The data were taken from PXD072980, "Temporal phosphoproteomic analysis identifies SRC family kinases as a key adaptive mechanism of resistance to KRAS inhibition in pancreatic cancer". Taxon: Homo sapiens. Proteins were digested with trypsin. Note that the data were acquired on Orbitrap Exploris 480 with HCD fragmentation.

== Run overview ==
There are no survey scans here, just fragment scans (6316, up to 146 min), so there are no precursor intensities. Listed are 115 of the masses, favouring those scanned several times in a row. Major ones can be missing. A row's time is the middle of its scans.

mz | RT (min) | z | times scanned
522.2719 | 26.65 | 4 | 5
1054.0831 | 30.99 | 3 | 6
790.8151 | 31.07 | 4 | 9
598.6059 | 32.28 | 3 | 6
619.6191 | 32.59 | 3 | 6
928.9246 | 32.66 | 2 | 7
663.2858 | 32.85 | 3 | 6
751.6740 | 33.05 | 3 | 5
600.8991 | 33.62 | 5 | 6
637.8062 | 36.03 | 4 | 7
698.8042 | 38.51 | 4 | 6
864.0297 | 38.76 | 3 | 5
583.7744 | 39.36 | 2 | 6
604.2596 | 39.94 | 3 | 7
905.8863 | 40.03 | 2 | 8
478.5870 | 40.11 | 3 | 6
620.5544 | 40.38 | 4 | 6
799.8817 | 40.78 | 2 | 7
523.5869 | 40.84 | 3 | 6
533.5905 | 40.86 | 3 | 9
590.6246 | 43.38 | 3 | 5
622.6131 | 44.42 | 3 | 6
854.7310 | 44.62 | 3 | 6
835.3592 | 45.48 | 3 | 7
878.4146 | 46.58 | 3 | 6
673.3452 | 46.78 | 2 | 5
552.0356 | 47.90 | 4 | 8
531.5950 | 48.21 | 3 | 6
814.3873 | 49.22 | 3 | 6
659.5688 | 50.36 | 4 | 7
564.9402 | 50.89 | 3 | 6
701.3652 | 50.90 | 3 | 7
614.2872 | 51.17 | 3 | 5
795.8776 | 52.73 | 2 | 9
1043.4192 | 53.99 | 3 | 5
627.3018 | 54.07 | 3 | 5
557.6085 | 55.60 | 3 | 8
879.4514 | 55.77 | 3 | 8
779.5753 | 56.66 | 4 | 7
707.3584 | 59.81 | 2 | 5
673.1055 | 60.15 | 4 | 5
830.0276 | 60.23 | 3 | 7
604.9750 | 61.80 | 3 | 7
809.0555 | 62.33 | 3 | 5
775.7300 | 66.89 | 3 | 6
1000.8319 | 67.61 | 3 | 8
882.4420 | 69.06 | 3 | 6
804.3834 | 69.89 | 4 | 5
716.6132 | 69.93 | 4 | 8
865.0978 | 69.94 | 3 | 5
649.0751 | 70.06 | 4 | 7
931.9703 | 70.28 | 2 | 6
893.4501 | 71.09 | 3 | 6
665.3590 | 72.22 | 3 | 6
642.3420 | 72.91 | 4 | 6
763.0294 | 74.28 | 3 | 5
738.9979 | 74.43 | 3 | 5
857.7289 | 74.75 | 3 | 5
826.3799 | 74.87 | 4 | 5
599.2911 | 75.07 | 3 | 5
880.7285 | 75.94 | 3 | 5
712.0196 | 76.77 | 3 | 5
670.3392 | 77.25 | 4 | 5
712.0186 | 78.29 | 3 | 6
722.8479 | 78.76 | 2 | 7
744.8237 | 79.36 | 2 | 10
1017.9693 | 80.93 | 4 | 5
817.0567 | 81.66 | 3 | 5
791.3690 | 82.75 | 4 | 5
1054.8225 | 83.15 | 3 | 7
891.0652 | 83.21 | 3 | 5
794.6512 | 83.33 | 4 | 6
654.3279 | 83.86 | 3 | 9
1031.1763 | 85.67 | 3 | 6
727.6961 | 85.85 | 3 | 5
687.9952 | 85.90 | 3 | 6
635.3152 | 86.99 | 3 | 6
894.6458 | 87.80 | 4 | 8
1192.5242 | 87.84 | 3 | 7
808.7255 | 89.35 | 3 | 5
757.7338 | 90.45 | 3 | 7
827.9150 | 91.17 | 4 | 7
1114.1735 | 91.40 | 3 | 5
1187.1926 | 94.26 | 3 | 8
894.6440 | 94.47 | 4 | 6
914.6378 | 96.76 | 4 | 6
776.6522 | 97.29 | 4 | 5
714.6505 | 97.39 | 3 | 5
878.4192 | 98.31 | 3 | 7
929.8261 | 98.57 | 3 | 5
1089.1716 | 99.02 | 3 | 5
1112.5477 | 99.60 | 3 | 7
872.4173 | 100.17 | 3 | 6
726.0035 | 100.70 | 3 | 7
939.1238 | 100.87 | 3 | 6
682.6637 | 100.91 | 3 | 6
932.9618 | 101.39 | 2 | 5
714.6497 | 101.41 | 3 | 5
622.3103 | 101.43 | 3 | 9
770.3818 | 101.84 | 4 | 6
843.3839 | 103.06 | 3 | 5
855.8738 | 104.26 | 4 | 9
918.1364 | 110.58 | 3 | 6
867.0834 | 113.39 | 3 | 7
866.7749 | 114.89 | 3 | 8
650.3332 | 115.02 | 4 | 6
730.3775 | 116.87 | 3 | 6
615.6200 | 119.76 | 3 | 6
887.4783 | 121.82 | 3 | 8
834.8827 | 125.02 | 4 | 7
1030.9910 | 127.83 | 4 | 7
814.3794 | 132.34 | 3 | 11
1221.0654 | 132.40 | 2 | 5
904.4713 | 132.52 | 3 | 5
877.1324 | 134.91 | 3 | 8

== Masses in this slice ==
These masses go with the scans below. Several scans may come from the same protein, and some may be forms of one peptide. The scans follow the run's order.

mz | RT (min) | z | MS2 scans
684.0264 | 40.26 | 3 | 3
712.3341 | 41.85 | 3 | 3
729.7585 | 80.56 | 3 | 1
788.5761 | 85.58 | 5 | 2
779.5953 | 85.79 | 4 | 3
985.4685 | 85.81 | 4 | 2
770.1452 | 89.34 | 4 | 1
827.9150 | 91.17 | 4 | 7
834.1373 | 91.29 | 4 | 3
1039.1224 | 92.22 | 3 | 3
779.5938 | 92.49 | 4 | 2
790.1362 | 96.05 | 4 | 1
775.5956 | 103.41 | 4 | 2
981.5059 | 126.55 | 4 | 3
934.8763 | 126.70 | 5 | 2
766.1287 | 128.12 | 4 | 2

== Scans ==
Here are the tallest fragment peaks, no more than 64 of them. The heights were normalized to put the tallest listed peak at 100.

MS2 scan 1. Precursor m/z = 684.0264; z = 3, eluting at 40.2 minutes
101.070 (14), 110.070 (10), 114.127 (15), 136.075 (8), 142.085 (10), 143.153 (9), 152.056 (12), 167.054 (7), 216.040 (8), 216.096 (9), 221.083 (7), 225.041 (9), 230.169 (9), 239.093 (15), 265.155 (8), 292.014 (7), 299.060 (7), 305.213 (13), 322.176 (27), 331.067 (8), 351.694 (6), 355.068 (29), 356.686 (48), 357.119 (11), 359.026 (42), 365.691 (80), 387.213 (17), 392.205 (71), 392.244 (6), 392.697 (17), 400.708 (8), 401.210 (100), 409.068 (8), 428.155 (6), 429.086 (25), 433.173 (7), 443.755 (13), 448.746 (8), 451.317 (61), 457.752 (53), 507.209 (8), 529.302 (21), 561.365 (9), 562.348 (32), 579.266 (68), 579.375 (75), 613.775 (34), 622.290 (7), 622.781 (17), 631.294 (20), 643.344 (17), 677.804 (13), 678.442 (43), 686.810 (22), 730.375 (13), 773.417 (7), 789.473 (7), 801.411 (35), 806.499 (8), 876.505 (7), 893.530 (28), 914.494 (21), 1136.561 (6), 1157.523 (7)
Labelled peaks:
mz,ion
451.317,y1 +K[TMTpro]
579.375,y2 +Q
678.442,y3 +V
806.499,y4 +Q
893.530,y5 +S
1136.561,y6 +Y[Phospho]
392.244,b1 +[TMTpro]-S
529.302,b2 +H
265.155,b2^2+
643.344,b3 +N
322.176,b3^2+
730.375,b4 +S
365.691,b4^2+
801.411,b5 +A
401.210,b5^2+
914.494,b6 +L
457.752,b6^2+
1157.523,b7 +Y[Phospho]
579.266,b7^2+
622.781,b8^2+ +S
686.810,b9^2+ +Q
561.365,y2-18
562.348,y2-17
789.473,y4-17
876.505,y5-17
356.686,b4-18^2+
392.205,b5-18^2+
392.697,b5-17^2+
448.746,b6-18^2+
613.775,b8-18^2+
677.804,b9-18^2+
773.417,a5
216.096,int. SQ
331.067,int. Y[Phospho]S
357.119,int. LY[Phospho]
428.155,int. ALY[Phospho]
101.070,Q immonium
110.070,H immonium
136.075,Y immonium
216.040,Y(ph) immonium
305.213,tag ion
Possible identities:
1) [TMTpro]-SHNSALY[Phospho]SQVQK[TMTpro], 0.99

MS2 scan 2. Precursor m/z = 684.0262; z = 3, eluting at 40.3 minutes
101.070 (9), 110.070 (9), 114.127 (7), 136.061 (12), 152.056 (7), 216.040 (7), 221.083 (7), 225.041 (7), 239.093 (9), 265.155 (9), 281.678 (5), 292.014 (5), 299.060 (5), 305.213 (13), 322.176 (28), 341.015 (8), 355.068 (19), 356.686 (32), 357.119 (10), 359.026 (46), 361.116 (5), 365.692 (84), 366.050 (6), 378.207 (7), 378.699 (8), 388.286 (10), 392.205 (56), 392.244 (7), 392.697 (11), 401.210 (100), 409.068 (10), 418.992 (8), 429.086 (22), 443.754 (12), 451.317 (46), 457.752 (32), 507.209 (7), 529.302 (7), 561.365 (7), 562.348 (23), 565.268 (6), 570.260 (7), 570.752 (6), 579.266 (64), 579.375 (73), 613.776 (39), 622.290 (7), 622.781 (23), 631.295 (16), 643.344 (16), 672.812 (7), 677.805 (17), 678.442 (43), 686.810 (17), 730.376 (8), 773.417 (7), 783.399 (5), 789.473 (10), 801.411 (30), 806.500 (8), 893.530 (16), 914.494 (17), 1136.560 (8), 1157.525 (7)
Same precursor as scan 1 and at about the same time. Recurring here: scan 1's b8^2+, b9^2+, y1, y2, y3, y4, y5 and y6.
Labelled peaks:
mz,ion
451.317,y1 +K[TMTpro]
579.375,y2 +Q
678.442,y3 +V
806.500,y4 +Q
893.530,y5 +S
1136.560,y6 +Y[Phospho]
392.244,b1 +[TMTpro]-S
529.302,b2 +H
265.155,b2^2+
643.344,b3 +N
322.176,b3^2+
730.376,b4 +S
365.692,b4^2+
801.411,b5 +A
401.210,b5^2+
914.494,b6 +L
457.752,b6^2+
1157.525,b7 +Y[Phospho]
579.266,b7^2+
622.781,b8^2+ +S
686.810,b9^2+ +Q
561.365,y2-18
562.348,y2-17
281.678,y2-17^2+
789.473,y4-17
356.686,b4-18^2+
783.399,b5-18
392.205,b5-18^2+
392.697,b5-17^2+
570.260,b7-18^2+
570.752,b7-17^2+
613.776,b8-18^2+
677.805,b9-18^2+
773.417,a5
357.119,int. LY[Phospho]
101.070,Q immonium
110.070,H immonium
216.040,Y(ph) immonium
305.213,tag ion
Possible identities:
1) [TMTpro]-SHNSALY[Phospho]SQVQK[TMTpro], 0.99

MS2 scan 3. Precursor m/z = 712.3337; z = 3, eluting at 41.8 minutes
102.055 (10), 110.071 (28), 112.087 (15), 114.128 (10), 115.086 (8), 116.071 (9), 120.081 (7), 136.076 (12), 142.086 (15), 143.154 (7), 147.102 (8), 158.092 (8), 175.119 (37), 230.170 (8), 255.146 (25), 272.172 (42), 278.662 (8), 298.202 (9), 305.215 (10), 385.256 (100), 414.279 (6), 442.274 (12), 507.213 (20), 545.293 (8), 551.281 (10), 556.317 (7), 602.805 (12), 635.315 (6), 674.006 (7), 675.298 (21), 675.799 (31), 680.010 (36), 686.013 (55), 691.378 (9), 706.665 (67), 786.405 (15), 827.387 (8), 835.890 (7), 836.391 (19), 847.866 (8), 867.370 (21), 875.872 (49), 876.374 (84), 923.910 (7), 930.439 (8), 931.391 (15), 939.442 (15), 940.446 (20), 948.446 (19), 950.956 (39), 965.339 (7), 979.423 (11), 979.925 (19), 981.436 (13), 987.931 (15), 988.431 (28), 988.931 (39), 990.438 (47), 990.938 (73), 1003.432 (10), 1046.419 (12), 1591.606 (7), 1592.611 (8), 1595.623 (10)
Labelled peaks:
mz,ion
175.119,y1 +R
272.172,y2 +P
385.256,y3 +L
931.391,y7
1046.419,y8 +D
675.298,y10^2+ +FR
442.274,b1 +[TMTpro]-H
556.317,b2 +N
278.662,b2^2+
786.405,b4 +TE
545.293,b6^2+ +FR
602.805,b7^2+ +D
875.872,b11^2+
158.092,y1-17
255.146,y2-17
923.910,b12-17^2+
414.279,a1
706.665,precursor-17^3+
102.055,E immonium
110.071,H immonium
112.087,R-17 immonium
120.081,F immonium
136.076,Y immonium
305.215,tag ion
675.799,y10^2+ iso1
876.374,b11^2+ iso1
Possible identities:
1) [TMTpro]-HNTEFRDSTY[Phospho]DLPR, 0.98

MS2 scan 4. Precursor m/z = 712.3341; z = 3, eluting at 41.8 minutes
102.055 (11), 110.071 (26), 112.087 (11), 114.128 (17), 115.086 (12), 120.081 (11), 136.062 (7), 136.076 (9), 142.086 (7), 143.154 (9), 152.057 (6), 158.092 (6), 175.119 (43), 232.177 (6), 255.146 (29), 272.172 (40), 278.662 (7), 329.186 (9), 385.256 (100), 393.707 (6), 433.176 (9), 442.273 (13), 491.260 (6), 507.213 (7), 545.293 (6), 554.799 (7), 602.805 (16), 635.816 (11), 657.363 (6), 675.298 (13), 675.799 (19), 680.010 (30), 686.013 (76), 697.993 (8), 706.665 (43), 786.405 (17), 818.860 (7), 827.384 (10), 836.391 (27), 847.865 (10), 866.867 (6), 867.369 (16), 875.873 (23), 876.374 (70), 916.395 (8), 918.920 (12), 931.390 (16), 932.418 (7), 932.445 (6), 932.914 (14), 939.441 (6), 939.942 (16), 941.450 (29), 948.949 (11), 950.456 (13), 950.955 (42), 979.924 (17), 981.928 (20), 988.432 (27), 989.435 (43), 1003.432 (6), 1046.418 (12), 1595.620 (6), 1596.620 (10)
The same precursor as scan 3 and at about the same time. The peaks in common include scan 3's b7^2+, b11^2+, y1, y2, y3, y7, y8 and y10^2+.
Labelled peaks:
mz,ion
175.119,y1 +R
272.172,y2 +P
385.256,y3 +L
931.390,y7
1046.418,y8 +D
675.298,y10^2+ +FR
442.273,b1 +[TMTpro]-H
278.662,b2^2+ +N
657.363,b3 +T
329.186,b3^2+
786.405,b4 +E
393.707,b4^2+
545.293,b6^2+ +FR
602.805,b7^2+ +D
875.873,b11^2+
932.418,b12^2+ +L
158.092,y1-17
255.146,y2-17
866.867,b11-18^2+
706.665,precursor-17^3+
102.055,E immonium
110.071,H immonium
112.087,R-17 immonium
120.081,F immonium
136.076,Y immonium
675.799,y10^2+ iso1
932.914,b12^2+ iso1
Possible identities:
1) [TMTpro]-HNTEFRDSTY[Phospho]DLPR, 0.99

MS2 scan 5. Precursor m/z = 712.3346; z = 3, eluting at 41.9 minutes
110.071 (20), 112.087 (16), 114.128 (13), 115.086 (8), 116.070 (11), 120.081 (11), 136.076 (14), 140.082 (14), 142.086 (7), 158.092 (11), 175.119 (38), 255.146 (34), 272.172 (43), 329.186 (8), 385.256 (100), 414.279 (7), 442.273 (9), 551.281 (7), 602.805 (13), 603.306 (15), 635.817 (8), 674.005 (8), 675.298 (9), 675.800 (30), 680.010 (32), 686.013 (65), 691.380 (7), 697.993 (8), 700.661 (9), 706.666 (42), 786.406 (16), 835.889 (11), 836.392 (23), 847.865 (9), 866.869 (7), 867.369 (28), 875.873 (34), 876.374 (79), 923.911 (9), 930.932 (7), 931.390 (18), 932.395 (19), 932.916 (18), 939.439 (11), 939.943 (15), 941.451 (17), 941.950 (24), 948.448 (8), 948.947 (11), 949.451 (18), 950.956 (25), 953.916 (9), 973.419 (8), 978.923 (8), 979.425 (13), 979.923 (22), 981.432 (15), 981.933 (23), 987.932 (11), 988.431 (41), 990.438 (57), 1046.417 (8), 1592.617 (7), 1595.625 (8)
Same precursor as scan 4 and at about the same time. Recurring here: scan 4's b7^2+, b11^2+, y1, y2, y3, y7, y8 and y10^2+.
Labelled peaks:
mz,ion
175.119,y1 +R
272.172,y2 +P
385.256,y3 +L
931.390,y7
1046.417,y8 +D
675.298,y10^2+ +FR
442.273,b1 +[TMTpro]-H
329.186,b3^2+ +NT
786.406,b4 +E
602.805,b7^2+ +FRD
875.873,b11^2+
158.092,y1-17
255.146,y2-17
866.869,b11-18^2+
414.279,a1
706.666,precursor-17^3+
110.071,H immonium
112.087,R-17 immonium
120.081,F immonium
136.076,Y immonium
603.306,b7^2+ iso1
932.395,y7 iso1
Possible identities:
1) [TMTpro]-HNTEFRDSTY[Phospho]DLPR, 0.98

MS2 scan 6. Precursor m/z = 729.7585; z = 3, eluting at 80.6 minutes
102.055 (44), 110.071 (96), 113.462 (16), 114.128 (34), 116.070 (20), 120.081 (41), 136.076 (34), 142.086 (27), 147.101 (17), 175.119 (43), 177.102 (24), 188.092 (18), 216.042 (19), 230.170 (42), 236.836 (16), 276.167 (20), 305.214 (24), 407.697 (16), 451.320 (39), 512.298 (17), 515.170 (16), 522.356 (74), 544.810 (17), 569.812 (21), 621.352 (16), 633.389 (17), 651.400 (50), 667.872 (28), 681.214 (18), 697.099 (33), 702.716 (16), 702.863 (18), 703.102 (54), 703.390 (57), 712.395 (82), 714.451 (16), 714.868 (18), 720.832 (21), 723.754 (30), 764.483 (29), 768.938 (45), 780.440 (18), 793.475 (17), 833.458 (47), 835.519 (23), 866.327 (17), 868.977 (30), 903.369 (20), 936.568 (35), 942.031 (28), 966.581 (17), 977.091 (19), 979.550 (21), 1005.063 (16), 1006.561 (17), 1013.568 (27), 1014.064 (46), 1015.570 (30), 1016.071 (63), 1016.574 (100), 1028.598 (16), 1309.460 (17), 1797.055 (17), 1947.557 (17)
Labelled peaks:
mz,ion
451.320,y1 +K[TMTpro]
522.356,y2 +A
651.400,y3 +E
764.483,y4 +L
835.519,y5 +A
936.568,y6 +T
569.812,b4^2+
712.395,b7^2+ +ITA
768.938,b8^2+ +L
833.458,b9^2+ +E
868.977,b10^2+ +A
633.389,y3-18
667.872,b6-18^2+
703.390,b7-18^2+
697.099,precursor-98^3+
723.754,precursor-18^3+
102.055,E immonium
136.076,Y immonium
216.042,Y(ph) immonium
305.214,tag ion
Possible identities:
1) [TMTpro]-Y[Phospho]K[TMTpro]ASITALEAK[TMTpro], 0.98

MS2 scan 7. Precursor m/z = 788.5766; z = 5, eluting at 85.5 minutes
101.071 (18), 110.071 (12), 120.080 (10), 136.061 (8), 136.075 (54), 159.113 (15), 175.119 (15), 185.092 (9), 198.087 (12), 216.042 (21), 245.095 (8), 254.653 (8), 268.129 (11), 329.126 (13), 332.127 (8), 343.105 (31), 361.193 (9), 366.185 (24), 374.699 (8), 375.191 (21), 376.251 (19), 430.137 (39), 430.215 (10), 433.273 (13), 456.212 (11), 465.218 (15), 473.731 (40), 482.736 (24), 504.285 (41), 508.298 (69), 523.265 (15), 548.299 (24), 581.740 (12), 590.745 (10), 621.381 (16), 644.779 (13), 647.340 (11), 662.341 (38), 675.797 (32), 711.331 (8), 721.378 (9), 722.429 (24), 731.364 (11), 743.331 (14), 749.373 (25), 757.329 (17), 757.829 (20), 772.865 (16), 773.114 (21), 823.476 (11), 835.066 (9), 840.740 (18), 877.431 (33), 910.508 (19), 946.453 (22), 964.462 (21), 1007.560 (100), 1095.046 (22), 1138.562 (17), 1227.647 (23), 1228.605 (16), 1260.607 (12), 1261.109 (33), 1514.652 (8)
Labelled peaks:
mz,ion
175.119,y1 +R
508.298,y4 +PVH
254.653,y4^2+
621.381,y5 +L
722.429,y6 +T
823.476,y7 +T
910.508,y8 +S
1007.560,y9 +P
504.285,y9^2+
1227.647,y11 +GY
1095.046,y20^2+
1138.562,y21^2+ +S
1260.607,y23^2+ +PM[Oxidation]
840.740,y23^3+
376.251,b1 +[TMTpro]-A
433.273,b2 +G
548.299,b3 +D
662.341,b4 +N
749.373,b5 +S
877.431,b6 +Q
964.462,b7 +S
1228.605,y23-64^2+
731.364,b5-18
946.453,b7-18
721.378,a5
185.092,int. SP
245.095,int. PM[Oxidation]
332.127,int. PM[Oxidation]S
343.105,int. VY[Phospho]
430.137,int. SVY[Phospho]
101.071,Q immonium
110.071,H immonium
120.080,F immonium
136.075,Y immonium
216.042,Y(ph) immonium
1261.109,y23^2+ iso1
Possible identities:
1) [TMTpro]-AGDNSQSVY[Phospho]IPM[Oxidation]SPGAHHFDSLGYPSTTLPVHR, 0.90
2) [TMTpro]-AGDNSQS[Phospho]VYIPM[Oxidation]SPGAHHFDSLGYPSTTLPVHR, 0.05

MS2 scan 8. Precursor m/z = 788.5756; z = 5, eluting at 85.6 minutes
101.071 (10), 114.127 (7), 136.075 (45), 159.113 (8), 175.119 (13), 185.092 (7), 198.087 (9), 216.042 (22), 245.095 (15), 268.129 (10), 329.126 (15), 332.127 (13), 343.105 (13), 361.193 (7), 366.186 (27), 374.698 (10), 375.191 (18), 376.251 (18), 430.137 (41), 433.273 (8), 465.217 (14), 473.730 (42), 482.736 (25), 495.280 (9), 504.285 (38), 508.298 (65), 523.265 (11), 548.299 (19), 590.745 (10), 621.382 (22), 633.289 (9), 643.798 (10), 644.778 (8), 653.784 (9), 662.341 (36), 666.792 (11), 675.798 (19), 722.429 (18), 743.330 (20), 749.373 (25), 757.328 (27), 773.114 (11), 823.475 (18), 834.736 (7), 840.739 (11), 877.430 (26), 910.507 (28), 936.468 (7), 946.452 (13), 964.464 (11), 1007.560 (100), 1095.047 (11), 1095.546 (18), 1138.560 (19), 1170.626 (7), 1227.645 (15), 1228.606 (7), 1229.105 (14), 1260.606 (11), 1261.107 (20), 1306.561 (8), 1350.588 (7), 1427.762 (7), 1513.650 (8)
Same precursor as scan 7 and at about the same time. Recurring here: that scan's y8, y9, y9^2+, y11, y20^2+, y21^2+, y23^2+ and y23^3+.
Labelled peaks:
mz,ion
175.119,y1 +R
508.298,y4 +PVH
621.382,y5 +L
722.429,y6 +T
823.475,y7 +T
910.507,y8 +S
1007.560,y9 +P
504.285,y9^2+
1170.626,y10 +Y
1227.645,y11 +G
1427.762,y13 +SL
1095.047,y20^2+
1138.560,y21^2+ +S
1260.606,y23^2+ +PM[Oxidation]
840.739,y23^3+
376.251,b1 +[TMTpro]-A
433.273,b2 +G
548.299,b3 +D
662.341,b4 +N
749.373,b5 +S
877.430,b6 +Q
964.464,b7 +S
1306.561,b9 +VY[Phospho]
495.280,y9-18^2+
1228.606,y23-64^2+
946.452,b7-18
936.468,a7
185.092,int. SP
245.095,int. PM[Oxidation]
332.127,int. PM[Oxidation]S
343.105,int. VY[Phospho]
430.137,int. SVY[Phospho]
101.071,Q immonium
136.075,Y immonium
216.042,Y(ph) immonium
1095.546,y20^2+ iso1
1229.105,y23-64^2+ iso1
1261.107,y23^2+ iso1
Possible identities:
1) [TMTpro]-AGDNSQSVY[Phospho]IPM[Oxidation]SPGAHHFDSLGYPSTTLPVHR, 0.95

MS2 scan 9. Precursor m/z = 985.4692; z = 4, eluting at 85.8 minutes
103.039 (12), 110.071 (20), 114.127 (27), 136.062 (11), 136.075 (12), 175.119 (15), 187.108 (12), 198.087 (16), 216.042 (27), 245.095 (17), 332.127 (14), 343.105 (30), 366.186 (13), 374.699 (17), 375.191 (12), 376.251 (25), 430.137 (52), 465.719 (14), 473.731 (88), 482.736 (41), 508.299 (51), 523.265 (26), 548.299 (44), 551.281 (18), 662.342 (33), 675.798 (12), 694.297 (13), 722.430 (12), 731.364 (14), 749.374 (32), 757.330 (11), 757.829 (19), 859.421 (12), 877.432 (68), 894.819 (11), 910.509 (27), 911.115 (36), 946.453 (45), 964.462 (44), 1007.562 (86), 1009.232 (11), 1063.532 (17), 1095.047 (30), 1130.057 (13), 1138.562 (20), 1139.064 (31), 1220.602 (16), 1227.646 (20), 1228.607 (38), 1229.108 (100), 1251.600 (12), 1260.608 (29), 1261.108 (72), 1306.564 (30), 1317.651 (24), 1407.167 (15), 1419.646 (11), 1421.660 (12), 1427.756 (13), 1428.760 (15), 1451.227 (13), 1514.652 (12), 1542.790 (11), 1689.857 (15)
Same neutral mass as scan 7, in a different charge state and at about the same time. Shared peaks include that scan's y4, y6, y8, y9, y11, y20^2+, y21^2+ and y23^2+.
Labelled peaks:
mz,ion
175.119,y1 +R
508.299,y4 +PVH
722.430,y6 +TL
910.509,y8 +ST
1007.562,y9 +P
1227.646,y11 +GY
1427.756,y13 +SL
1542.790,y14 +D
1689.857,y15 +F
1095.047,y20^2+
1138.562,y21^2+ +S
1260.608,y23^2+ +PM[Oxidation]
376.251,b1 +[TMTpro]-A
548.299,b3 +GD
662.342,b4 +N
749.374,b5 +S
877.432,b6 +Q
964.462,b7 +S
1063.532,b8 +V
1306.564,b9 +Y[Phospho]
1419.646,b10 +I
1130.057,y21-17^2+
1228.607,y23-64^2+
1251.600,y23-18^2+
731.364,b5-18
859.421,b6-18
946.453,b7-18
187.108,int. SV
245.095,int. PM[Oxidation]
332.127,int. PM[Oxidation]S
343.105,int. VY[Phospho]
430.137,int. SVY[Phospho]
110.071,H immonium
136.075,Y immonium
216.042,Y(ph) immonium
1139.064,y21^2+ iso1
1229.108,y23-64^2+ iso1
1261.108,y23^2+ iso1
1428.760,y13 iso1
Possible identities:
1) [TMTpro]-AGDNSQSVY[Phospho]IPM[Oxidation]SPGAHHFDSLGYPSTTLPVHR, 0.99

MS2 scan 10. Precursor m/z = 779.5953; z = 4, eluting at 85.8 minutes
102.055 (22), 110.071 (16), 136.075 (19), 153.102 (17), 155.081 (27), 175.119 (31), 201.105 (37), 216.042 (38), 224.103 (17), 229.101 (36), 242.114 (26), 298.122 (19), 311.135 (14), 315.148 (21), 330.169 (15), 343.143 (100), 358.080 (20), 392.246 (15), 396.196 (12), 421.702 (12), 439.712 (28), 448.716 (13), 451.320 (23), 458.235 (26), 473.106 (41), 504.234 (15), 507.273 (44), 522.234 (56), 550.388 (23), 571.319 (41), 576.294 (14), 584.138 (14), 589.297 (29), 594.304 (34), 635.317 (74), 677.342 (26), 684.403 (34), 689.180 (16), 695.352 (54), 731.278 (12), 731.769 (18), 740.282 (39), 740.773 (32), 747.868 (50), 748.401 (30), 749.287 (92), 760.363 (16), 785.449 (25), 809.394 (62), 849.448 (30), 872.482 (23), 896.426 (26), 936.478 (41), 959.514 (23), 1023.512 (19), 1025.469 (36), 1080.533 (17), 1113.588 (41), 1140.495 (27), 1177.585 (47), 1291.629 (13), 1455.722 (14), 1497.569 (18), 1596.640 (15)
Labelled peaks:
mz,ion
175.119,y1 +R
522.234,y4 +AM[Oxidation]E
635.317,y5 +L
748.401,y6 +L
849.448,y7 +T
936.478,y8 +S
1023.512,y9 +S
1080.533,y10 +G
1177.585,y11 +P
589.297,y11^2+
1291.629,y12 +N
760.363,y14^2+ +PM
392.246,b1 +[TMTpro]-S
507.273,b2 +D
594.304,b3 +S
695.352,b4 +T
809.394,b5 +N
896.426,b6 +S
1025.469,b7 +E
1140.495,b8 +D
1497.569,b10 +NY[Phospho]
1596.640,b11 +V
458.235,y4-64
571.319,y5-64
684.403,y6-64
785.449,y7-64
872.482,y8-64
959.514,y9-64
1113.588,y11-64
1455.722,y14-64
576.294,b3-18
677.342,b4-18
155.081,int. PG
201.105,int. PM-28
224.103,int. PGS-18
229.101,int. PM
242.114,int. PGS
343.143,int. PMN
358.080,int. NY[Phospho]
473.106,int. DNY[Phospho]
102.055,E immonium
136.075,Y immonium
216.042,Y(ph) immonium
Possible identities:
1) [TMTpro]-SDSTNSEDNY[Phospho]VPMNPGSSTLLAM[Oxidation]ER, 0.99

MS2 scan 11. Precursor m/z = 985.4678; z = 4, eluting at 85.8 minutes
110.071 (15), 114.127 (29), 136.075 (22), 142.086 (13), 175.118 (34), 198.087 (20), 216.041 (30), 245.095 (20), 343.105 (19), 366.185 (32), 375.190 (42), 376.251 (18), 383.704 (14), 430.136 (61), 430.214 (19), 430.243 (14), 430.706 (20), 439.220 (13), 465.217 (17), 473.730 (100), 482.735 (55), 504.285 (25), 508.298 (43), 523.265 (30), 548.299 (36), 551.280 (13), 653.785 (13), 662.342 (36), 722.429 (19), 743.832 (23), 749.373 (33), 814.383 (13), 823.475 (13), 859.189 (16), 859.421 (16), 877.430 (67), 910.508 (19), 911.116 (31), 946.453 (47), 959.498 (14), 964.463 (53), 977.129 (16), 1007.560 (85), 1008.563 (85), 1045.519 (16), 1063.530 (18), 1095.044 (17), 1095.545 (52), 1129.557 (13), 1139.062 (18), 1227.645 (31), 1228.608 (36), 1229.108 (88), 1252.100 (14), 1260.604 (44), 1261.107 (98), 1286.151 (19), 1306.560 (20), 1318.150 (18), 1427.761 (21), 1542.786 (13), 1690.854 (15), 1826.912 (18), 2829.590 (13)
Same neutral mass as scan 8, at another charge and at about the same time. The peaks in common include that scan's y7, y8, y9, y9^2+, y11, y13, y20^2+ and y23^2+.
Labelled peaks:
mz,ion
175.118,y1 +R
508.298,y4 +PVH
722.429,y6 +TL
823.475,y7 +T
910.508,y8 +S
1007.560,y9 +P
504.285,y9^2+
1227.645,y11 +GY
1427.761,y13 +SL
1542.786,y14 +D
1826.912,y16 +HF
1095.044,y20^2+
1260.604,y23^2+ +PM[Oxidation]S
376.251,b1 +[TMTpro]-A
548.299,b3 +GD
662.342,b4 +N
749.373,b5 +S
877.430,b6 +Q
964.463,b7 +S
1063.530,b8 +V
1306.560,b9 +Y[Phospho]
1129.557,y21-18^2+
1228.608,y23-64^2+
1252.100,y23-17^2+
859.421,b6-18
946.453,b7-18
1045.519,b8-18
245.095,int. PM[Oxidation]
343.105,int. VY[Phospho]
430.136,int. SVY[Phospho]
110.071,H immonium
136.075,Y immonium
216.041,Y(ph) immonium
1008.563,y9 iso1
1229.108,y23-64^2+ iso1
1261.107,y23^2+ iso1
Possible identities:
1) [TMTpro]-AGDNSQSVY[Phospho]IPM[Oxidation]SPGAHHFDSLGYPSTTLPVHR, 0.95

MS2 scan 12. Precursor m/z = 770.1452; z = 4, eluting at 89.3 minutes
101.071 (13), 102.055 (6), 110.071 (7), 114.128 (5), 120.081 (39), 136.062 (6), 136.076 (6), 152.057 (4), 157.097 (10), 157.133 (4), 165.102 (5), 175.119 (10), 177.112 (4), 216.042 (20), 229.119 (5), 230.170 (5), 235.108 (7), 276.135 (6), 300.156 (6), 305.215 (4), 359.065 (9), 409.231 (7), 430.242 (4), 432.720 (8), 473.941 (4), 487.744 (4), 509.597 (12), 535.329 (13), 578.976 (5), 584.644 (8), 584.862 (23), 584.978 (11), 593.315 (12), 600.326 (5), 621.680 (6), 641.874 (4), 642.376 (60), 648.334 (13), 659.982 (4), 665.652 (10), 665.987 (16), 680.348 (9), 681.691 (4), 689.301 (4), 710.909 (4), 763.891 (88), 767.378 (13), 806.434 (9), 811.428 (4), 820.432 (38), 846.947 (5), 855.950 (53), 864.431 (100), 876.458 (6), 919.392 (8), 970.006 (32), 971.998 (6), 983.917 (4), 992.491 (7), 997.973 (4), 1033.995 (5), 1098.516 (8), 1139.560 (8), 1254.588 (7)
Labelled peaks:
mz,ion
175.119,y1 +R
409.231,y3 +PH
593.315,y5 +PS
680.348,y6 +S
767.378,y7 +S
864.431,y8 +P
432.720,y8^2+
992.491,y9 +Q
1139.560,y10 +F
1254.588,y11 +D
535.329,b5^2+
584.862,b6^2+ +V
642.376,b7^2+ +D
763.891,b8^2+ +Y[Phospho]
820.432,b9^2+ +L
855.950,b10^2+ +A
970.006,b12^2+ +LD
487.744,y9-18^2+
811.428,b9-18^2+
846.947,b10-18^2+
229.119,int. LD
276.135,int. FQ
300.156,int. ALD
359.065,int. DY[Phospho]
101.071,Q immonium
110.071,H immonium
120.081,F immonium
136.076,Y immonium
216.042,Y(ph) immonium
305.215,tag ion
Possible identities:
1) [TMTpro]-K[TMTpro]STGSVDY[Phospho]LALDFQPSSPSPHR, 0.99

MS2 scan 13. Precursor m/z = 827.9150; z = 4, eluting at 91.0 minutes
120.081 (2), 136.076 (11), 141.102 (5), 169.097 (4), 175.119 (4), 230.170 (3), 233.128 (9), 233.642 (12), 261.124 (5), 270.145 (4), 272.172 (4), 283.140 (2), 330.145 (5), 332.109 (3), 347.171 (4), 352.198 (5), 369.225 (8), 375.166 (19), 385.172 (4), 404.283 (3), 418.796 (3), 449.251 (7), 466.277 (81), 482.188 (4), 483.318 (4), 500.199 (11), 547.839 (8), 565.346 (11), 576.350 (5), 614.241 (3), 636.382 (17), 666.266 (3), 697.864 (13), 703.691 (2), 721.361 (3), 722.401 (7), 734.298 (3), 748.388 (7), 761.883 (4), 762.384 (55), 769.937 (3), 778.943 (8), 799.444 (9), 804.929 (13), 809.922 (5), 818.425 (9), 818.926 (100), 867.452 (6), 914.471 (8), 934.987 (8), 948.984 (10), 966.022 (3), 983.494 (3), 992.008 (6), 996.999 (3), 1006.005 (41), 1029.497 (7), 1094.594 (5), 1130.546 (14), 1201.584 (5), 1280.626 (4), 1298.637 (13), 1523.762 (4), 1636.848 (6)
Labelled peaks:
mz,ion
175.119,y1 +R
272.172,y2 +P
369.225,y3 +P
466.277,y4 +P
233.642,y4^2+
565.346,y5 +V
636.382,y6 +A
799.444,y7 +Y
914.471,y8 +D
1029.497,y9 +D
1130.546,y10 +T
1201.584,y11 +A
1298.637,y12 +P
404.283,b1 +[TMTpro]-V
418.796,b2^2+ +K[TMTpro]
483.318,b3^2+ +E
547.839,b4^2+ +E
576.350,b5^2+ +G
697.864,b6^2+ +Y[Phospho]
1523.762,b7 +E
762.384,b7^2+
1636.848,b8 +L
818.926,b8^2+
867.452,b9^2+ +P
948.984,b10^2+ +Y
1006.005,b11^2+ +N
352.198,y3-17
449.251,y4-17
1280.626,y12-18
809.922,b8-18^2+
996.999,b11-18^2+
141.102,int. PA-28
169.097,int. PA
233.128,int. PY-28
261.124,int. PY
270.145,int. PAT
283.140,int. NPA
332.109,int. TDD
375.166,int. PYN
385.172,int. PATD
500.199,int. PATDD
136.076,Y immonium
Possible identities:
1) [TMTpro]-VK[TMTpro]EEGY[Phospho]ELPYNPATDDYAVPPPR, 0.99

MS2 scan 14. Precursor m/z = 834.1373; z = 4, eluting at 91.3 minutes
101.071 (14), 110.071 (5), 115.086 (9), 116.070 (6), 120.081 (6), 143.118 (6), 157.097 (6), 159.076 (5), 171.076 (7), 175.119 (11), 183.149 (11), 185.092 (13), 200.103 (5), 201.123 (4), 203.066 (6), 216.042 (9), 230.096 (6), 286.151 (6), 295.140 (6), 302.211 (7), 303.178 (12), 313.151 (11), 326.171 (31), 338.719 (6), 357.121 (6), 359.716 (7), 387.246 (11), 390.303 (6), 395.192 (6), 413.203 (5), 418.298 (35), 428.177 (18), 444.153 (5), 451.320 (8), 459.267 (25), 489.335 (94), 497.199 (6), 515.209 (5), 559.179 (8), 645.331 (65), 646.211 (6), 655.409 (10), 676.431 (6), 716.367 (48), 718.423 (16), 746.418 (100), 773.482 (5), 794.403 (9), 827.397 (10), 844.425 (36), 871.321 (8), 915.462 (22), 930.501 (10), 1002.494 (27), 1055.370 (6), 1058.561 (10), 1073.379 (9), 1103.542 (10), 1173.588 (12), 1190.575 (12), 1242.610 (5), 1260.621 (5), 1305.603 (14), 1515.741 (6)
Labelled peaks:
mz,ion
175.119,y1 +R
303.178,y2 +Q
459.267,y4 +GV
645.331,y6 +GE
716.367,y7 +A
844.425,y8 +Q
915.462,y9 +A
1002.494,y10 +S
1103.542,y11 +T
1190.575,y12 +S
1305.603,y13 +D
1515.741,y15 +PL
418.298,b1 +[TMTpro]-I
489.335,b2 +A
746.418,b4 +PC[Carbamidomethyl]
930.501,b6 +PS
1058.561,b7 +Q
1173.588,b8 +D
1260.621,b9 +S
286.151,y2-17
827.397,y8-17
1242.610,b9-18
390.303,a1
718.423,a4
157.097,int. GV
159.076,int. SA
185.092,int. PS
200.103,int. AQ
201.123,int. SL
203.066,int. DS
295.140,int. PSQ-18
313.151,int. PSQ
326.171,int. DPL
357.121,int. LY[Phospho]
413.203,int. SDPL
428.177,int. PSQD
444.153,int. SLY[Phospho]
515.209,int. PSQDS
559.179,int. DSLY[Phospho]
101.071,Q immonium
216.042,Y(ph) immonium
Possible identities:
1) [TMTpro]-IAPC[Carbamidomethyl]PSQDSLY[Phospho]SDPLDSTSAQAGEGVQR, 0.70
2) [TMTpro]-IAPC[Carbamidomethyl]PSQDSLYS[Phospho]DPLDSTSAQAGEGVQR, 0.25

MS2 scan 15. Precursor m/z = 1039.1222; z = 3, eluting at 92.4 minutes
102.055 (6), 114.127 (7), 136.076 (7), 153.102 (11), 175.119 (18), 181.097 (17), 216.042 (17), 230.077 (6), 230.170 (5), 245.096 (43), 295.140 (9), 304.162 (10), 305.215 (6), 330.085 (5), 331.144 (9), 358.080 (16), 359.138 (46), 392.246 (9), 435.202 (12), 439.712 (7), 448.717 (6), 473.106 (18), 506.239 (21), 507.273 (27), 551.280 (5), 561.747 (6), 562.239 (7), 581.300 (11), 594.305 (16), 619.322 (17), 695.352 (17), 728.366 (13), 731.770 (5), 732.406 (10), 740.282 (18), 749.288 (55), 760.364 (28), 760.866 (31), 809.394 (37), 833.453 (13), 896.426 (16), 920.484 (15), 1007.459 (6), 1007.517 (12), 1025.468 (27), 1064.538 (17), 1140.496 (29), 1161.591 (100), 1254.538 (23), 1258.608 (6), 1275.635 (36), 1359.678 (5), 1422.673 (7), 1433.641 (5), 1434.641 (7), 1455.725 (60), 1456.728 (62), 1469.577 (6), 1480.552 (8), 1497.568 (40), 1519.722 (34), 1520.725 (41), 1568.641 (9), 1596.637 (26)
Same neutral mass as scan 10, in a different charge state, but 7 min later. A modification may sit on another residue here, which would move the fragments between the two sites. The peaks in common include that scan's b5, b6, b7, b8, b10, b11, y1 and y14^2+.
Labelled peaks:
mz,ion
175.119,y1 +R
304.162,y2 +E
435.202,y3 +M
506.239,y4 +A
619.322,y5 +L
732.406,y6 +L
833.453,y7 +T
920.484,y8 +S
1007.517,y9 +S
1064.538,y10 +G
1161.591,y11 +P
581.300,y11^2+
1275.635,y12 +N
1422.673,y13 +M[Oxidation]
1519.722,y14 +P
760.364,y14^2+
392.246,b1 +[TMTpro]-S
507.273,b2 +D
594.305,b3 +S
695.352,b4 +T
809.394,b5 +N
896.426,b6 +S
1025.468,b7 +E
1140.496,b8 +D
1254.538,b9 +N
1497.568,b10 +Y[Phospho]
1596.637,b11 +V
1258.608,y12-17
1455.725,y14-64
728.366,y14-64^2+
1007.459,b7-18
1480.552,b10-17
1469.577,a10
1568.641,a11
230.077,int. DN
245.096,int. PM[Oxidation]
330.085,int. NY[Phospho]-28
358.080,int. NY[Phospho]
359.138,int. PM[Oxidation]N
473.106,int. DNY[Phospho]
102.055,E immonium
136.076,Y immonium
216.042,Y(ph) immonium
305.215,tag ion
760.866,y14^2+ iso1
1456.728,y14-64 iso1
1520.725,y14 iso1
Possible identities:
1) [TMTpro]-SDSTNSEDNY[Phospho]VPM[Oxidation]NPGSSTLLAMER, 0.99

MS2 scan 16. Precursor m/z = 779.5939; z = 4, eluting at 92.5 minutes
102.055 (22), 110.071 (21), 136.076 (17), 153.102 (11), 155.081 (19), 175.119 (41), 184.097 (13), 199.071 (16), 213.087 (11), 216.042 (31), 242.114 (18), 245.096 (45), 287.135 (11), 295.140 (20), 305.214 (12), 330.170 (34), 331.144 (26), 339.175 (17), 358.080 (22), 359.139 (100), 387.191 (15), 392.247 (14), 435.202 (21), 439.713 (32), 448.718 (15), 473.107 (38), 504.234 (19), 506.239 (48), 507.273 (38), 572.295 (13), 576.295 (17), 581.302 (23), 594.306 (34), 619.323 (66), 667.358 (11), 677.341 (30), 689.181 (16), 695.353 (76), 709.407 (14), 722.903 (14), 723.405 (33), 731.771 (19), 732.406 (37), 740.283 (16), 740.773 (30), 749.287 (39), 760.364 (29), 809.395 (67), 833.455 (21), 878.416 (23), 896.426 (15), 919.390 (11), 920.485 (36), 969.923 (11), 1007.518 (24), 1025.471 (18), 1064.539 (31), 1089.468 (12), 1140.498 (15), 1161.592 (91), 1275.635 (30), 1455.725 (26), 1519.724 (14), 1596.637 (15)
The same neutral mass as scan 15, at another charge and at about the same time. The peaks in common include scan 15's y8, y9, y10, y11, y11^2+, y12, y14 and y14^2+.
Labelled peaks:
mz,ion
175.119,y1 +R
435.202,y3 +ME
506.239,y4 +A
619.323,y5 +L
732.406,y6 +L
833.455,y7 +T
920.485,y8 +S
1007.518,y9 +S
1064.539,y10 +G
1161.592,y11 +P
581.302,y11^2+
1275.635,y12 +N
1519.724,y14 +PM[Oxidation]
760.364,y14^2+
392.247,b1 +[TMTpro]-S
507.273,b2 +D
594.306,b3 +S
695.353,b4 +T
809.395,b5 +N
896.426,b6 +S
1025.471,b7 +E
1140.498,b8 +D
1596.637,b11 +NY[Phospho]V
287.135,y2-17
572.295,y11-18^2+
1455.725,y14-64
576.295,b3-18
677.341,b4-18
878.416,b6-18
667.358,a4
155.081,int. PG
242.114,int. PGS
245.096,int. PM[Oxidation]
358.080,int. NY[Phospho]
359.139,int. PM[Oxidation]N
473.107,int. DNY[Phospho]
102.055,E immonium
136.076,Y immonium
216.042,Y(ph) immonium
305.214,tag ion
Possible identities:
1) [TMTpro]-SDSTNSEDNY[Phospho]VPM[Oxidation]NPGSSTLLAMER, 0.99

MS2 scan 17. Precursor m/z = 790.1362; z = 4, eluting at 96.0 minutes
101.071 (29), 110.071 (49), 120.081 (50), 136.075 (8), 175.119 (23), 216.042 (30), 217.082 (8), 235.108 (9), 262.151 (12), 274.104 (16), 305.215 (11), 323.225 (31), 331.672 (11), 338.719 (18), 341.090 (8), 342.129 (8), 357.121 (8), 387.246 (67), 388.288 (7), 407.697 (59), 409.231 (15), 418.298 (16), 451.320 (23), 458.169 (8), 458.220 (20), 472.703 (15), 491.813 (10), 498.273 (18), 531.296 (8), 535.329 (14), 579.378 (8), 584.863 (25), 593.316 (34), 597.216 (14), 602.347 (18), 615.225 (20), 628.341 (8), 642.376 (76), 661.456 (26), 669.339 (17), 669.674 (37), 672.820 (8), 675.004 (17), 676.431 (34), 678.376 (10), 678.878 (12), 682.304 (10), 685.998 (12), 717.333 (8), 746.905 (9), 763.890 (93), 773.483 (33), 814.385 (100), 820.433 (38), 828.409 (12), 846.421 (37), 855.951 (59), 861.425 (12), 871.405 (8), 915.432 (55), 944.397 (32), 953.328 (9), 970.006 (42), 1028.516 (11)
Compared with scan 12, the neutral mass is about 79.96 Da heavier. Shared peaks include scan 12's b7^2+, b8^2+, b9^2+, b10^2+, b12^2+, y1, y3 and y5. Moved by the same mass, divided by the ion's charge: scan 12's y8 to 944.397, y8^2+ to 472.703.
Labelled peaks:
mz,ion
175.119,y1 +R
409.231,y3 +PH
593.316,y5 +PS
944.397,y8 +PSS[Phospho]
472.703,y8^2+
491.813,b4^2+
535.329,b5^2+ +S
584.863,b6^2+ +V
642.376,b7^2+ +D
763.890,b8^2+ +Y[Phospho]
820.433,b9^2+ +L
855.951,b10^2+ +A
970.006,b12^2+ +LD
331.672,y6-98^2+
846.421,y8-98
357.121,int. Y[Phospho]L
101.071,Q immonium
110.071,H immonium
120.081,F immonium
136.075,Y immonium
216.042,Y(ph) immonium
305.215,tag ion
Possible identities:
1) [TMTpro]-K[TMTpro]STGSVDY[Phospho]LALDFQPSS[Phospho]PSPHR, 0.90
2) [TMTpro]-K[TMTpro]STGSVDY[Phospho]LALDFQPS[Phospho]SPSPHR, 0.05

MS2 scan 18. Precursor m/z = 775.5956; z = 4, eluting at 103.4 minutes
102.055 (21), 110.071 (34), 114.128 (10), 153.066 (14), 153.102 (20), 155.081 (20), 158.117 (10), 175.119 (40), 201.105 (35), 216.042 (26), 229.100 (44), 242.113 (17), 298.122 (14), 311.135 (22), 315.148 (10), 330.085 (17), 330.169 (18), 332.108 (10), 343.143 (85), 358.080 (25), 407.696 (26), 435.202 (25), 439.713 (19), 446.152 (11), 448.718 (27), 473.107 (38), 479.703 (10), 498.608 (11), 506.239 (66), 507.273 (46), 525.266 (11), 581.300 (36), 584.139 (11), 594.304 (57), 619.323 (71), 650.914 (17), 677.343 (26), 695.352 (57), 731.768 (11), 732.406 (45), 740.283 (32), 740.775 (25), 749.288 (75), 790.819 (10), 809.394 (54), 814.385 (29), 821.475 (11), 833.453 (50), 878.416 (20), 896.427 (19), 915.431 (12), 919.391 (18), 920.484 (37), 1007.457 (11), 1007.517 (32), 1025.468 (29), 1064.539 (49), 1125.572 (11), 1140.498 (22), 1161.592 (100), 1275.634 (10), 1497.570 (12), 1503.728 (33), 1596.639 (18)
Relative to scan 15, this peptide measures about 15.99 Da lighter. Shared peaks include that scan's y6, y7, y8, y9, y10, y11, y11^2+ and y12. Shifted by that mass: scan 15's y14 to 1503.728.
Labelled peaks:
mz,ion
175.119,y1 +R
435.202,y3 +ME
506.239,y4 +A
619.323,y5 +L
732.406,y6 +L
833.453,y7 +T
920.484,y8 +S
1007.517,y9 +S
1064.539,y10 +G
1161.592,y11 +P
581.300,y11^2+
1275.634,y12 +N
1503.728,y14 +PM
507.273,b2 +[TMTpro]-SD
594.304,b3 +S
695.352,b4 +T
809.394,b5 +N
896.427,b6 +S
1025.468,b7 +E
1140.498,b8 +D
1497.570,b10 +NY[Phospho]
1596.639,b11 +V
677.343,b4-18
878.416,b6-18
1007.457,b7-18
155.081,int. PG
201.105,int. PM-28
229.100,int. PM
242.113,int. PGS
330.085,int. NY[Phospho]-28
332.108,int. SED
343.143,int. PMN
358.080,int. NY[Phospho]
446.152,int. NSED
473.107,int. DNY[Phospho]
102.055,E immonium
216.042,Y(ph) immonium
Possible identities:
1) [TMTpro]-SDSTNSEDNY[Phospho]VPMNPGSSTLLAMER, 0.99

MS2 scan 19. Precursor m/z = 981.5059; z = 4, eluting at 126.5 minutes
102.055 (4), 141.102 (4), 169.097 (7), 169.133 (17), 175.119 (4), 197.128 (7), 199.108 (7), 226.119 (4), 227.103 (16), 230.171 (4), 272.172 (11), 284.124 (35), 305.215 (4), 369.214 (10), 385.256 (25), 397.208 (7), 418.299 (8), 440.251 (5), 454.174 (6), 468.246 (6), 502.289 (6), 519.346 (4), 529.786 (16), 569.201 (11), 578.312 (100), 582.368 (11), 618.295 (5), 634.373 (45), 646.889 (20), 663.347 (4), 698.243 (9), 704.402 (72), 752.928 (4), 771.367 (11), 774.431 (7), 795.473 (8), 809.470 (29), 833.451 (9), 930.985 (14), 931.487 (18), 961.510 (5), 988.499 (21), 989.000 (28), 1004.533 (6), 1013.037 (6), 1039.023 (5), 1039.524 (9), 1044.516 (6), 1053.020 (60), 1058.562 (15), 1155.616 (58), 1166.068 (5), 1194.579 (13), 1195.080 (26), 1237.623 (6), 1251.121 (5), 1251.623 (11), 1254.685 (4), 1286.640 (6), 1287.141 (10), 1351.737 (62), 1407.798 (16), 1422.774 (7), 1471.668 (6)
Labelled peaks:
mz,ion
175.119,y1 +R
272.172,y2 +P
385.256,y3 +L
663.347,y5 +YD
833.451,y7 +GL
961.510,y8 +Q
1058.562,y9 +P
529.786,y9^2+
1155.616,y10 +P
578.312,y10^2+
1254.685,y11 +V
1351.737,y12 +P
1422.774,y13 +A
418.299,b1 +[TMTpro]-L
519.346,b2 +T
634.373,b3 +D
582.368,b5^2+ +PK[TMTpro]
646.889,b6^2+ +E
1407.798,b7 +D
704.402,b7^2+
752.928,b8^2+ +P
809.470,b9^2+ +I
930.985,b10^2+ +Y[Phospho]
988.499,b11^2+ +D
1053.020,b12^2+ +E
1166.068,b14^2+ +PE
1194.579,b15^2+ +G
1251.121,b16^2+ +L
1286.640,b17^2+ +A
1044.516,b12-17^2+
141.102,int. AP-28
169.097,int. AP
169.133,int. PV-28
197.128,int. PV
199.108,int. EP-28
226.119,int. PQ
227.103,int. EP
284.124,int. PEG
397.208,int. PEGL
454.174,int. PIY[Phospho]
468.246,int. PEGLA
569.201,int. DPIY[Phospho]
698.243,int. PIY[Phospho]DE
774.431,int. DPK[TMTpro]E
102.055,E immonium
305.215,tag ion
931.487,b10^2+ iso1
989.000,b11^2+ iso1
1195.080,b15^2+ iso1
1251.623,b16^2+ iso1
1287.141,b17^2+ iso1
Possible identities:
1) [TMTpro]-LTDPK[TMTpro]EDPIY[Phospho]DEPEGLAPVPPQGLYDLPR, 0.99

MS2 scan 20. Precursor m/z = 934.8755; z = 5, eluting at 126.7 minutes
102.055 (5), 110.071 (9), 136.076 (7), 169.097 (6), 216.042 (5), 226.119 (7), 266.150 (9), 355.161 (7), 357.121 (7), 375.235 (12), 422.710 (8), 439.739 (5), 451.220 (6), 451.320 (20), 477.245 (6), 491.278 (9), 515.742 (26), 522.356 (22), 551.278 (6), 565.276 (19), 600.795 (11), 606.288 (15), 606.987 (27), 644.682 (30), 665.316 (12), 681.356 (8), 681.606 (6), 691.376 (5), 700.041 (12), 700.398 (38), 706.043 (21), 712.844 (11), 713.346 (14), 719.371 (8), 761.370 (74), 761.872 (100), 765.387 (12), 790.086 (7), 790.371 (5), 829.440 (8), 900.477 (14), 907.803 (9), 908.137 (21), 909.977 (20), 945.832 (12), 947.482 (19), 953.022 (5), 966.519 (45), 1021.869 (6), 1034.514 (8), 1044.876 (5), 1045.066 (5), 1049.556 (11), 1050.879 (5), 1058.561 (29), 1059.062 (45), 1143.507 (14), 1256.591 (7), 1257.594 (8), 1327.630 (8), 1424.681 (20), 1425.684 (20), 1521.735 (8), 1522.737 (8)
Labelled peaks:
mz,ion
375.235,y3 +SLR
700.398,y6 +PLD
829.440,y7 +E
900.477,y8 +A
1143.507,y9 +Y[Phospho]
1256.591,y10 +L
1327.630,y11 +A
1424.681,y12 +P
712.844,y12^2+
1521.735,y13 +P
761.370,y13^2+
491.278,b2 +[TMTpro]-AD
422.710,b5^2+ +SHE
451.220,b6^2+ +G
515.742,b7^2+ +E
565.276,b8^2+ +V
600.795,b9^2+ +A
665.316,b10^2+ +E
909.977,b12^2+ +GK[TMTpro]
606.987,b12^3+
966.519,b13^2+ +L
644.682,b13^3+
1058.561,b15^2+ +PS
706.043,b15^3+
907.803,b21^3+
1049.556,b15-18^2+
169.097,int. PA
226.119,int. PQ
266.150,int. PPA
355.161,int. PQE
357.121,int. LY[Phospho]
477.245,int. PPGPQ
606.288,int. PPGPQE
102.055,E immonium
110.071,H immonium
136.076,Y immonium
216.042,Y(ph) immonium
713.346,y12^2+ iso1
761.872,y13^2+ iso1
908.137,b21^3+ iso1
1059.062,b15^2+ iso1
1257.594,y10 iso1
1425.684,y12 iso1
1522.737,y13 iso1
Possible identities:
1) [TMTpro]-ADSHEGEVAEGK[TMTpro]LPSPPGPQELLDSPPALY[Phospho]AEPLDSLR, 0.99

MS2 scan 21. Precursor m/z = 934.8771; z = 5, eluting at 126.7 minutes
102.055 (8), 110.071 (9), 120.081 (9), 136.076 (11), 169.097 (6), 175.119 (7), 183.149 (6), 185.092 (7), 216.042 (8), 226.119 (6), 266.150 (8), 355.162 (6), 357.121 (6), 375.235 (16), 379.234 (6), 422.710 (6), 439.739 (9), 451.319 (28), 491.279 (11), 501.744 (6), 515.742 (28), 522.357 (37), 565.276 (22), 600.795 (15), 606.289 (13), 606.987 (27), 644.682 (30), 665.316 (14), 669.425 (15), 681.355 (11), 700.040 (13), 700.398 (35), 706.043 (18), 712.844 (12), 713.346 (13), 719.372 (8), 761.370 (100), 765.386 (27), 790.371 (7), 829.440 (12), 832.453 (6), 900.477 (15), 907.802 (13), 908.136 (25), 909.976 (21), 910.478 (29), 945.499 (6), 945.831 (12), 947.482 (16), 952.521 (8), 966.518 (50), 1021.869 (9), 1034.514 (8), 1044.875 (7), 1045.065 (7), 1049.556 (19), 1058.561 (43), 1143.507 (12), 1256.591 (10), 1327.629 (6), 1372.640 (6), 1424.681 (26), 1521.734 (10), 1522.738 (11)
The same precursor as scan 20 and at about the same time. Recurring here: that scan's y8, y9, y10, y11, y12, y12^2+, y13 and y13^2+.
Labelled peaks:
mz,ion
175.119,y1 +R
375.235,y3 +SL
700.398,y6 +PLD
829.440,y7 +E
900.477,y8 +A
1143.507,y9 +Y[Phospho]
1256.591,y10 +L
1327.629,y11 +A
1424.681,y12 +P
712.844,y12^2+
1521.734,y13 +P
761.370,y13^2+
491.279,b2 +[TMTpro]-AD
422.710,b5^2+ +SHE
515.742,b7^2+ +GE
565.276,b8^2+ +V
600.795,b9^2+ +A
665.316,b10^2+ +E
909.976,b12^2+ +GK[TMTpro]
606.987,b12^3+
966.518,b13^2+ +L
644.682,b13^3+
1058.561,b15^2+ +PS
706.043,b15^3+
907.802,b21^3+
945.499,b22^3+ +L
1049.556,b15-18^2+
169.097,int. PA
185.092,int. PS
226.119,int. PQ
266.150,int. PPA
355.162,int. PQE
357.121,int. LY[Phospho]
379.234,int. PPAL
606.289,int. PPGPQE
102.055,E immonium
110.071,H immonium
136.076,Y immonium
216.042,Y(ph) immonium
713.346,y12^2+ iso1
908.136,b21^3+ iso1
910.478,b12^2+ iso1
945.831,b22^3+ iso1
1522.738,y13 iso1
Possible identities:
1) [TMTpro]-ADSHEGEVAEGK[TMTpro]LPSPPGPQELLDSPPALY[Phospho]AEPLDSLR, 0.99

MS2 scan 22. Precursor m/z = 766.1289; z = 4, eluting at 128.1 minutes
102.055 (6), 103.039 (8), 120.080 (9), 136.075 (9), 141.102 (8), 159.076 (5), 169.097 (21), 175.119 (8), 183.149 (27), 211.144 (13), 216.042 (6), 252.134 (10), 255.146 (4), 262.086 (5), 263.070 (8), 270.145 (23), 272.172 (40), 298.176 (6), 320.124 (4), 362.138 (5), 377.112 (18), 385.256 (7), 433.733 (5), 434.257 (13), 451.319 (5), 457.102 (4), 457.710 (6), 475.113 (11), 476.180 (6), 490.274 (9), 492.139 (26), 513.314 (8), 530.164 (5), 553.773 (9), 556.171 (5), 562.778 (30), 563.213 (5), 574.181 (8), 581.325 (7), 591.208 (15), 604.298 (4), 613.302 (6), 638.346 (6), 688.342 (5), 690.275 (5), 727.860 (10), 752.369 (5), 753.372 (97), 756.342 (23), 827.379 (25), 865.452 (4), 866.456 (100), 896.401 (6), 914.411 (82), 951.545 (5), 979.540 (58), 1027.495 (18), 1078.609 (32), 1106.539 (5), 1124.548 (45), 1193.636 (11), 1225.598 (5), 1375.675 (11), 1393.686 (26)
Labelled peaks:
mz,ion
175.119,y1 +R
272.172,y2 +P
385.256,y3 +I
513.314,y4 +Q
756.342,y5 +Y[Phospho]
827.379,y6 +A
914.411,y7 +S
457.710,y7^2+
1027.495,y8 +L
1124.548,y9 +P
562.778,y9^2+
1225.598,y10 +T
613.302,y10^2+
1393.686,y12 +PA
434.257,b1 +[TMTpro]-E
581.325,b2 +F
638.346,b3 +G
753.372,b4 +D
866.456,b5 +L
979.540,b6 +L
1078.609,b7 +V
1193.636,b8 +D
255.146,y2-17
896.401,y7-18
1106.539,y9-18
553.773,y9-18^2+
604.298,y10-18^2+
1375.675,y12-18
688.342,y12-18^2+
951.545,a6
141.102,int. PA-28
159.076,int. SA
169.097,int. PA
183.149,int. PL-28
211.144,int. PL
252.134,int. PAT-18
262.086,int. NM[Oxidation]
263.070,int. M[Oxidation]D
270.145,int. PAT
298.176,int. PLS
320.124,int. FGD
362.138,int. M[Oxidation]DV
377.112,int. DNM[Oxidation]
476.180,int. VDNM[Oxidation]
492.139,int. DNM[Oxidation]D
530.164,int. SAY[Phospho]Q
102.055,E immonium
120.080,F immonium
136.075,Y immonium
216.042,Y(ph) immonium
Possible identities:
1) [TMTpro]-EFGDLLVDNM[Oxidation]DVPATPLSAY[Phospho]QIPR, 0.99

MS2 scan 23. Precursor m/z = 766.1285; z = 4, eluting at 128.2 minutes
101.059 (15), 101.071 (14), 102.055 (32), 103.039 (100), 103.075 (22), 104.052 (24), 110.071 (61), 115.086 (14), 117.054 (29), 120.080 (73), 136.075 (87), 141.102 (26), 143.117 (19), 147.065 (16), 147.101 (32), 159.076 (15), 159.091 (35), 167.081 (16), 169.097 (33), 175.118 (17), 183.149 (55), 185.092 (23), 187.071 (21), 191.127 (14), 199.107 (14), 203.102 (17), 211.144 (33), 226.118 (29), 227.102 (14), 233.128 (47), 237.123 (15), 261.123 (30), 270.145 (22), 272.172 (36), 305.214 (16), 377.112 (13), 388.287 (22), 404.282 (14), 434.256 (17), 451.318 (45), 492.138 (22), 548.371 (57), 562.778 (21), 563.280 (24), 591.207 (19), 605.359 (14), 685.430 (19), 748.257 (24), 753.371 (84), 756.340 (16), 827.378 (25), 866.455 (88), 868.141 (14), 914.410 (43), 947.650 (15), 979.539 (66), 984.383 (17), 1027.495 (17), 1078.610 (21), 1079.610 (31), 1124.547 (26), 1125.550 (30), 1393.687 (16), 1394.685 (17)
The same precursor as scan 22 and at about the same time. Recurring here: that scan's y2, y5, y6, y7, y8, y9, y9^2+ and y12.
Labelled peaks:
mz,ion
175.118,y1 +R
272.172,y2 +P
756.340,y5 +Y[Phospho]QI
827.378,y6 +A
914.410,y7 +S
1027.495,y8 +L
1124.547,y9 +P
562.778,y9^2+
1393.687,y12 +PAT
434.256,b1 +[TMTpro]-E
753.371,b4 +FGD
866.455,b5 +L
979.539,b6 +L
1078.610,b7 +V
270.145,int. PAT
377.112,int. DNM[Oxidation]
492.138,int. DNM[Oxidation]D
101.071,Q immonium
102.055,E immonium
104.052,M immonium
120.080,F immonium
136.075,Y immonium
305.214,tag ion
563.280,y9^2+ iso1
1125.550,y9 iso1
1394.685,y12 iso1
Possible identities:
1) [TMTpro]-EFGDLLVDNM[Oxidation]DVPATPLSAY[Phospho]QIPR, 0.99

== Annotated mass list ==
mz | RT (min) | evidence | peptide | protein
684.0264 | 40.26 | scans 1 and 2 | [TMTpro]-SHNSALY[Phospho]SQVQK[TMTpro] | DOK1
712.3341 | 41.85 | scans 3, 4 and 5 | [TMTpro]-HNTEFRDSTY[Phospho]DLPR | GAB2
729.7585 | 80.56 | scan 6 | [TMTpro]-Y[Phospho]K[TMTpro]ASITALEAK[TMTpro] | MYH9
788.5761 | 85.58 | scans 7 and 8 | [TMTpro]-AGDNSQSVY[Phospho]IPM[Oxidation]SPGAHHFDSLGYPSTTLPVHR | GAB2
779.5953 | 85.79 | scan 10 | [TMTpro]-SDSTNSEDNY[Phospho]VPMNPGSSTLLAM[Oxidation]ER | GAB2
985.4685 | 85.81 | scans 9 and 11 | [TMTpro]-AGDNSQSVY[Phospho]IPM[Oxidation]SPGAHHFDSLGYPSTTLPVHR | GAB2
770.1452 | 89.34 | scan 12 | [TMTpro]-K[TMTpro]STGSVDY[Phospho]LALDFQPSSPSPHR | GAB2
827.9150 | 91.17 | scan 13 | [TMTpro]-VK[TMTpro]EEGY[Phospho]ELPYNPATDDYAVPPPR | DOK1
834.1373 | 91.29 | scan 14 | [TMTpro]-IAPC[Carbamidomethyl]PSQDSLY[Phospho]SDPLDSTSAQAGEGVQR (site uncertain) | DOK1
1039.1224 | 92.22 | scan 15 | [TMTpro]-SDSTNSEDNY[Phospho]VPM[Oxidation]NPGSSTLLAMER | GAB2
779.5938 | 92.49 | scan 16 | [TMTpro]-SDSTNSEDNY[Phospho]VPM[Oxidation]NPGSSTLLAMER | GAB2
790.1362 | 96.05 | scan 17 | [TMTpro]-K[TMTpro]STGSVDY[Phospho]LALDFQPSS[Phospho]PSPHR (site uncertain) | GAB2
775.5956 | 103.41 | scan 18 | [TMTpro]-SDSTNSEDNY[Phospho]VPMNPGSSTLLAMER | GAB2
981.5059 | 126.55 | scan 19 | [TMTpro]-LTDPK[TMTpro]EDPIY[Phospho]DEPEGLAPVPPQGLYDLPR | DOK1
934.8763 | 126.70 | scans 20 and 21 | [TMTpro]-ADSHEGEVAEGK[TMTpro]LPSPPGPQELLDSPPALY[Phospho]AEPLDSLR | DOK1
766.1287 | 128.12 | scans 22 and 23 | [TMTpro]-EFGDLLVDNM[Oxidation]DVPATPLSAY[Phospho]QIPR | GAB2

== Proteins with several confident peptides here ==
- Scans 1, 2, 13, 14, 19, 20 and 21: 5 peptides of Docking protein 1 (DOK1, Q99704). These scans cover residues 267-332, 353-381, 393-415 and 443-454 of its 481 residues.
- Scans 3, 4, 5, 7, 8, 9, 10, 11, 12, 15, 16, 17, 18, 22 and 23: 5 peptides of GRB2-associated-binding protein 2 (GAB2, Q9UQC2). These scans cover residues 257-270, 305-328, 443-500 and 607-628 of its 676 residues.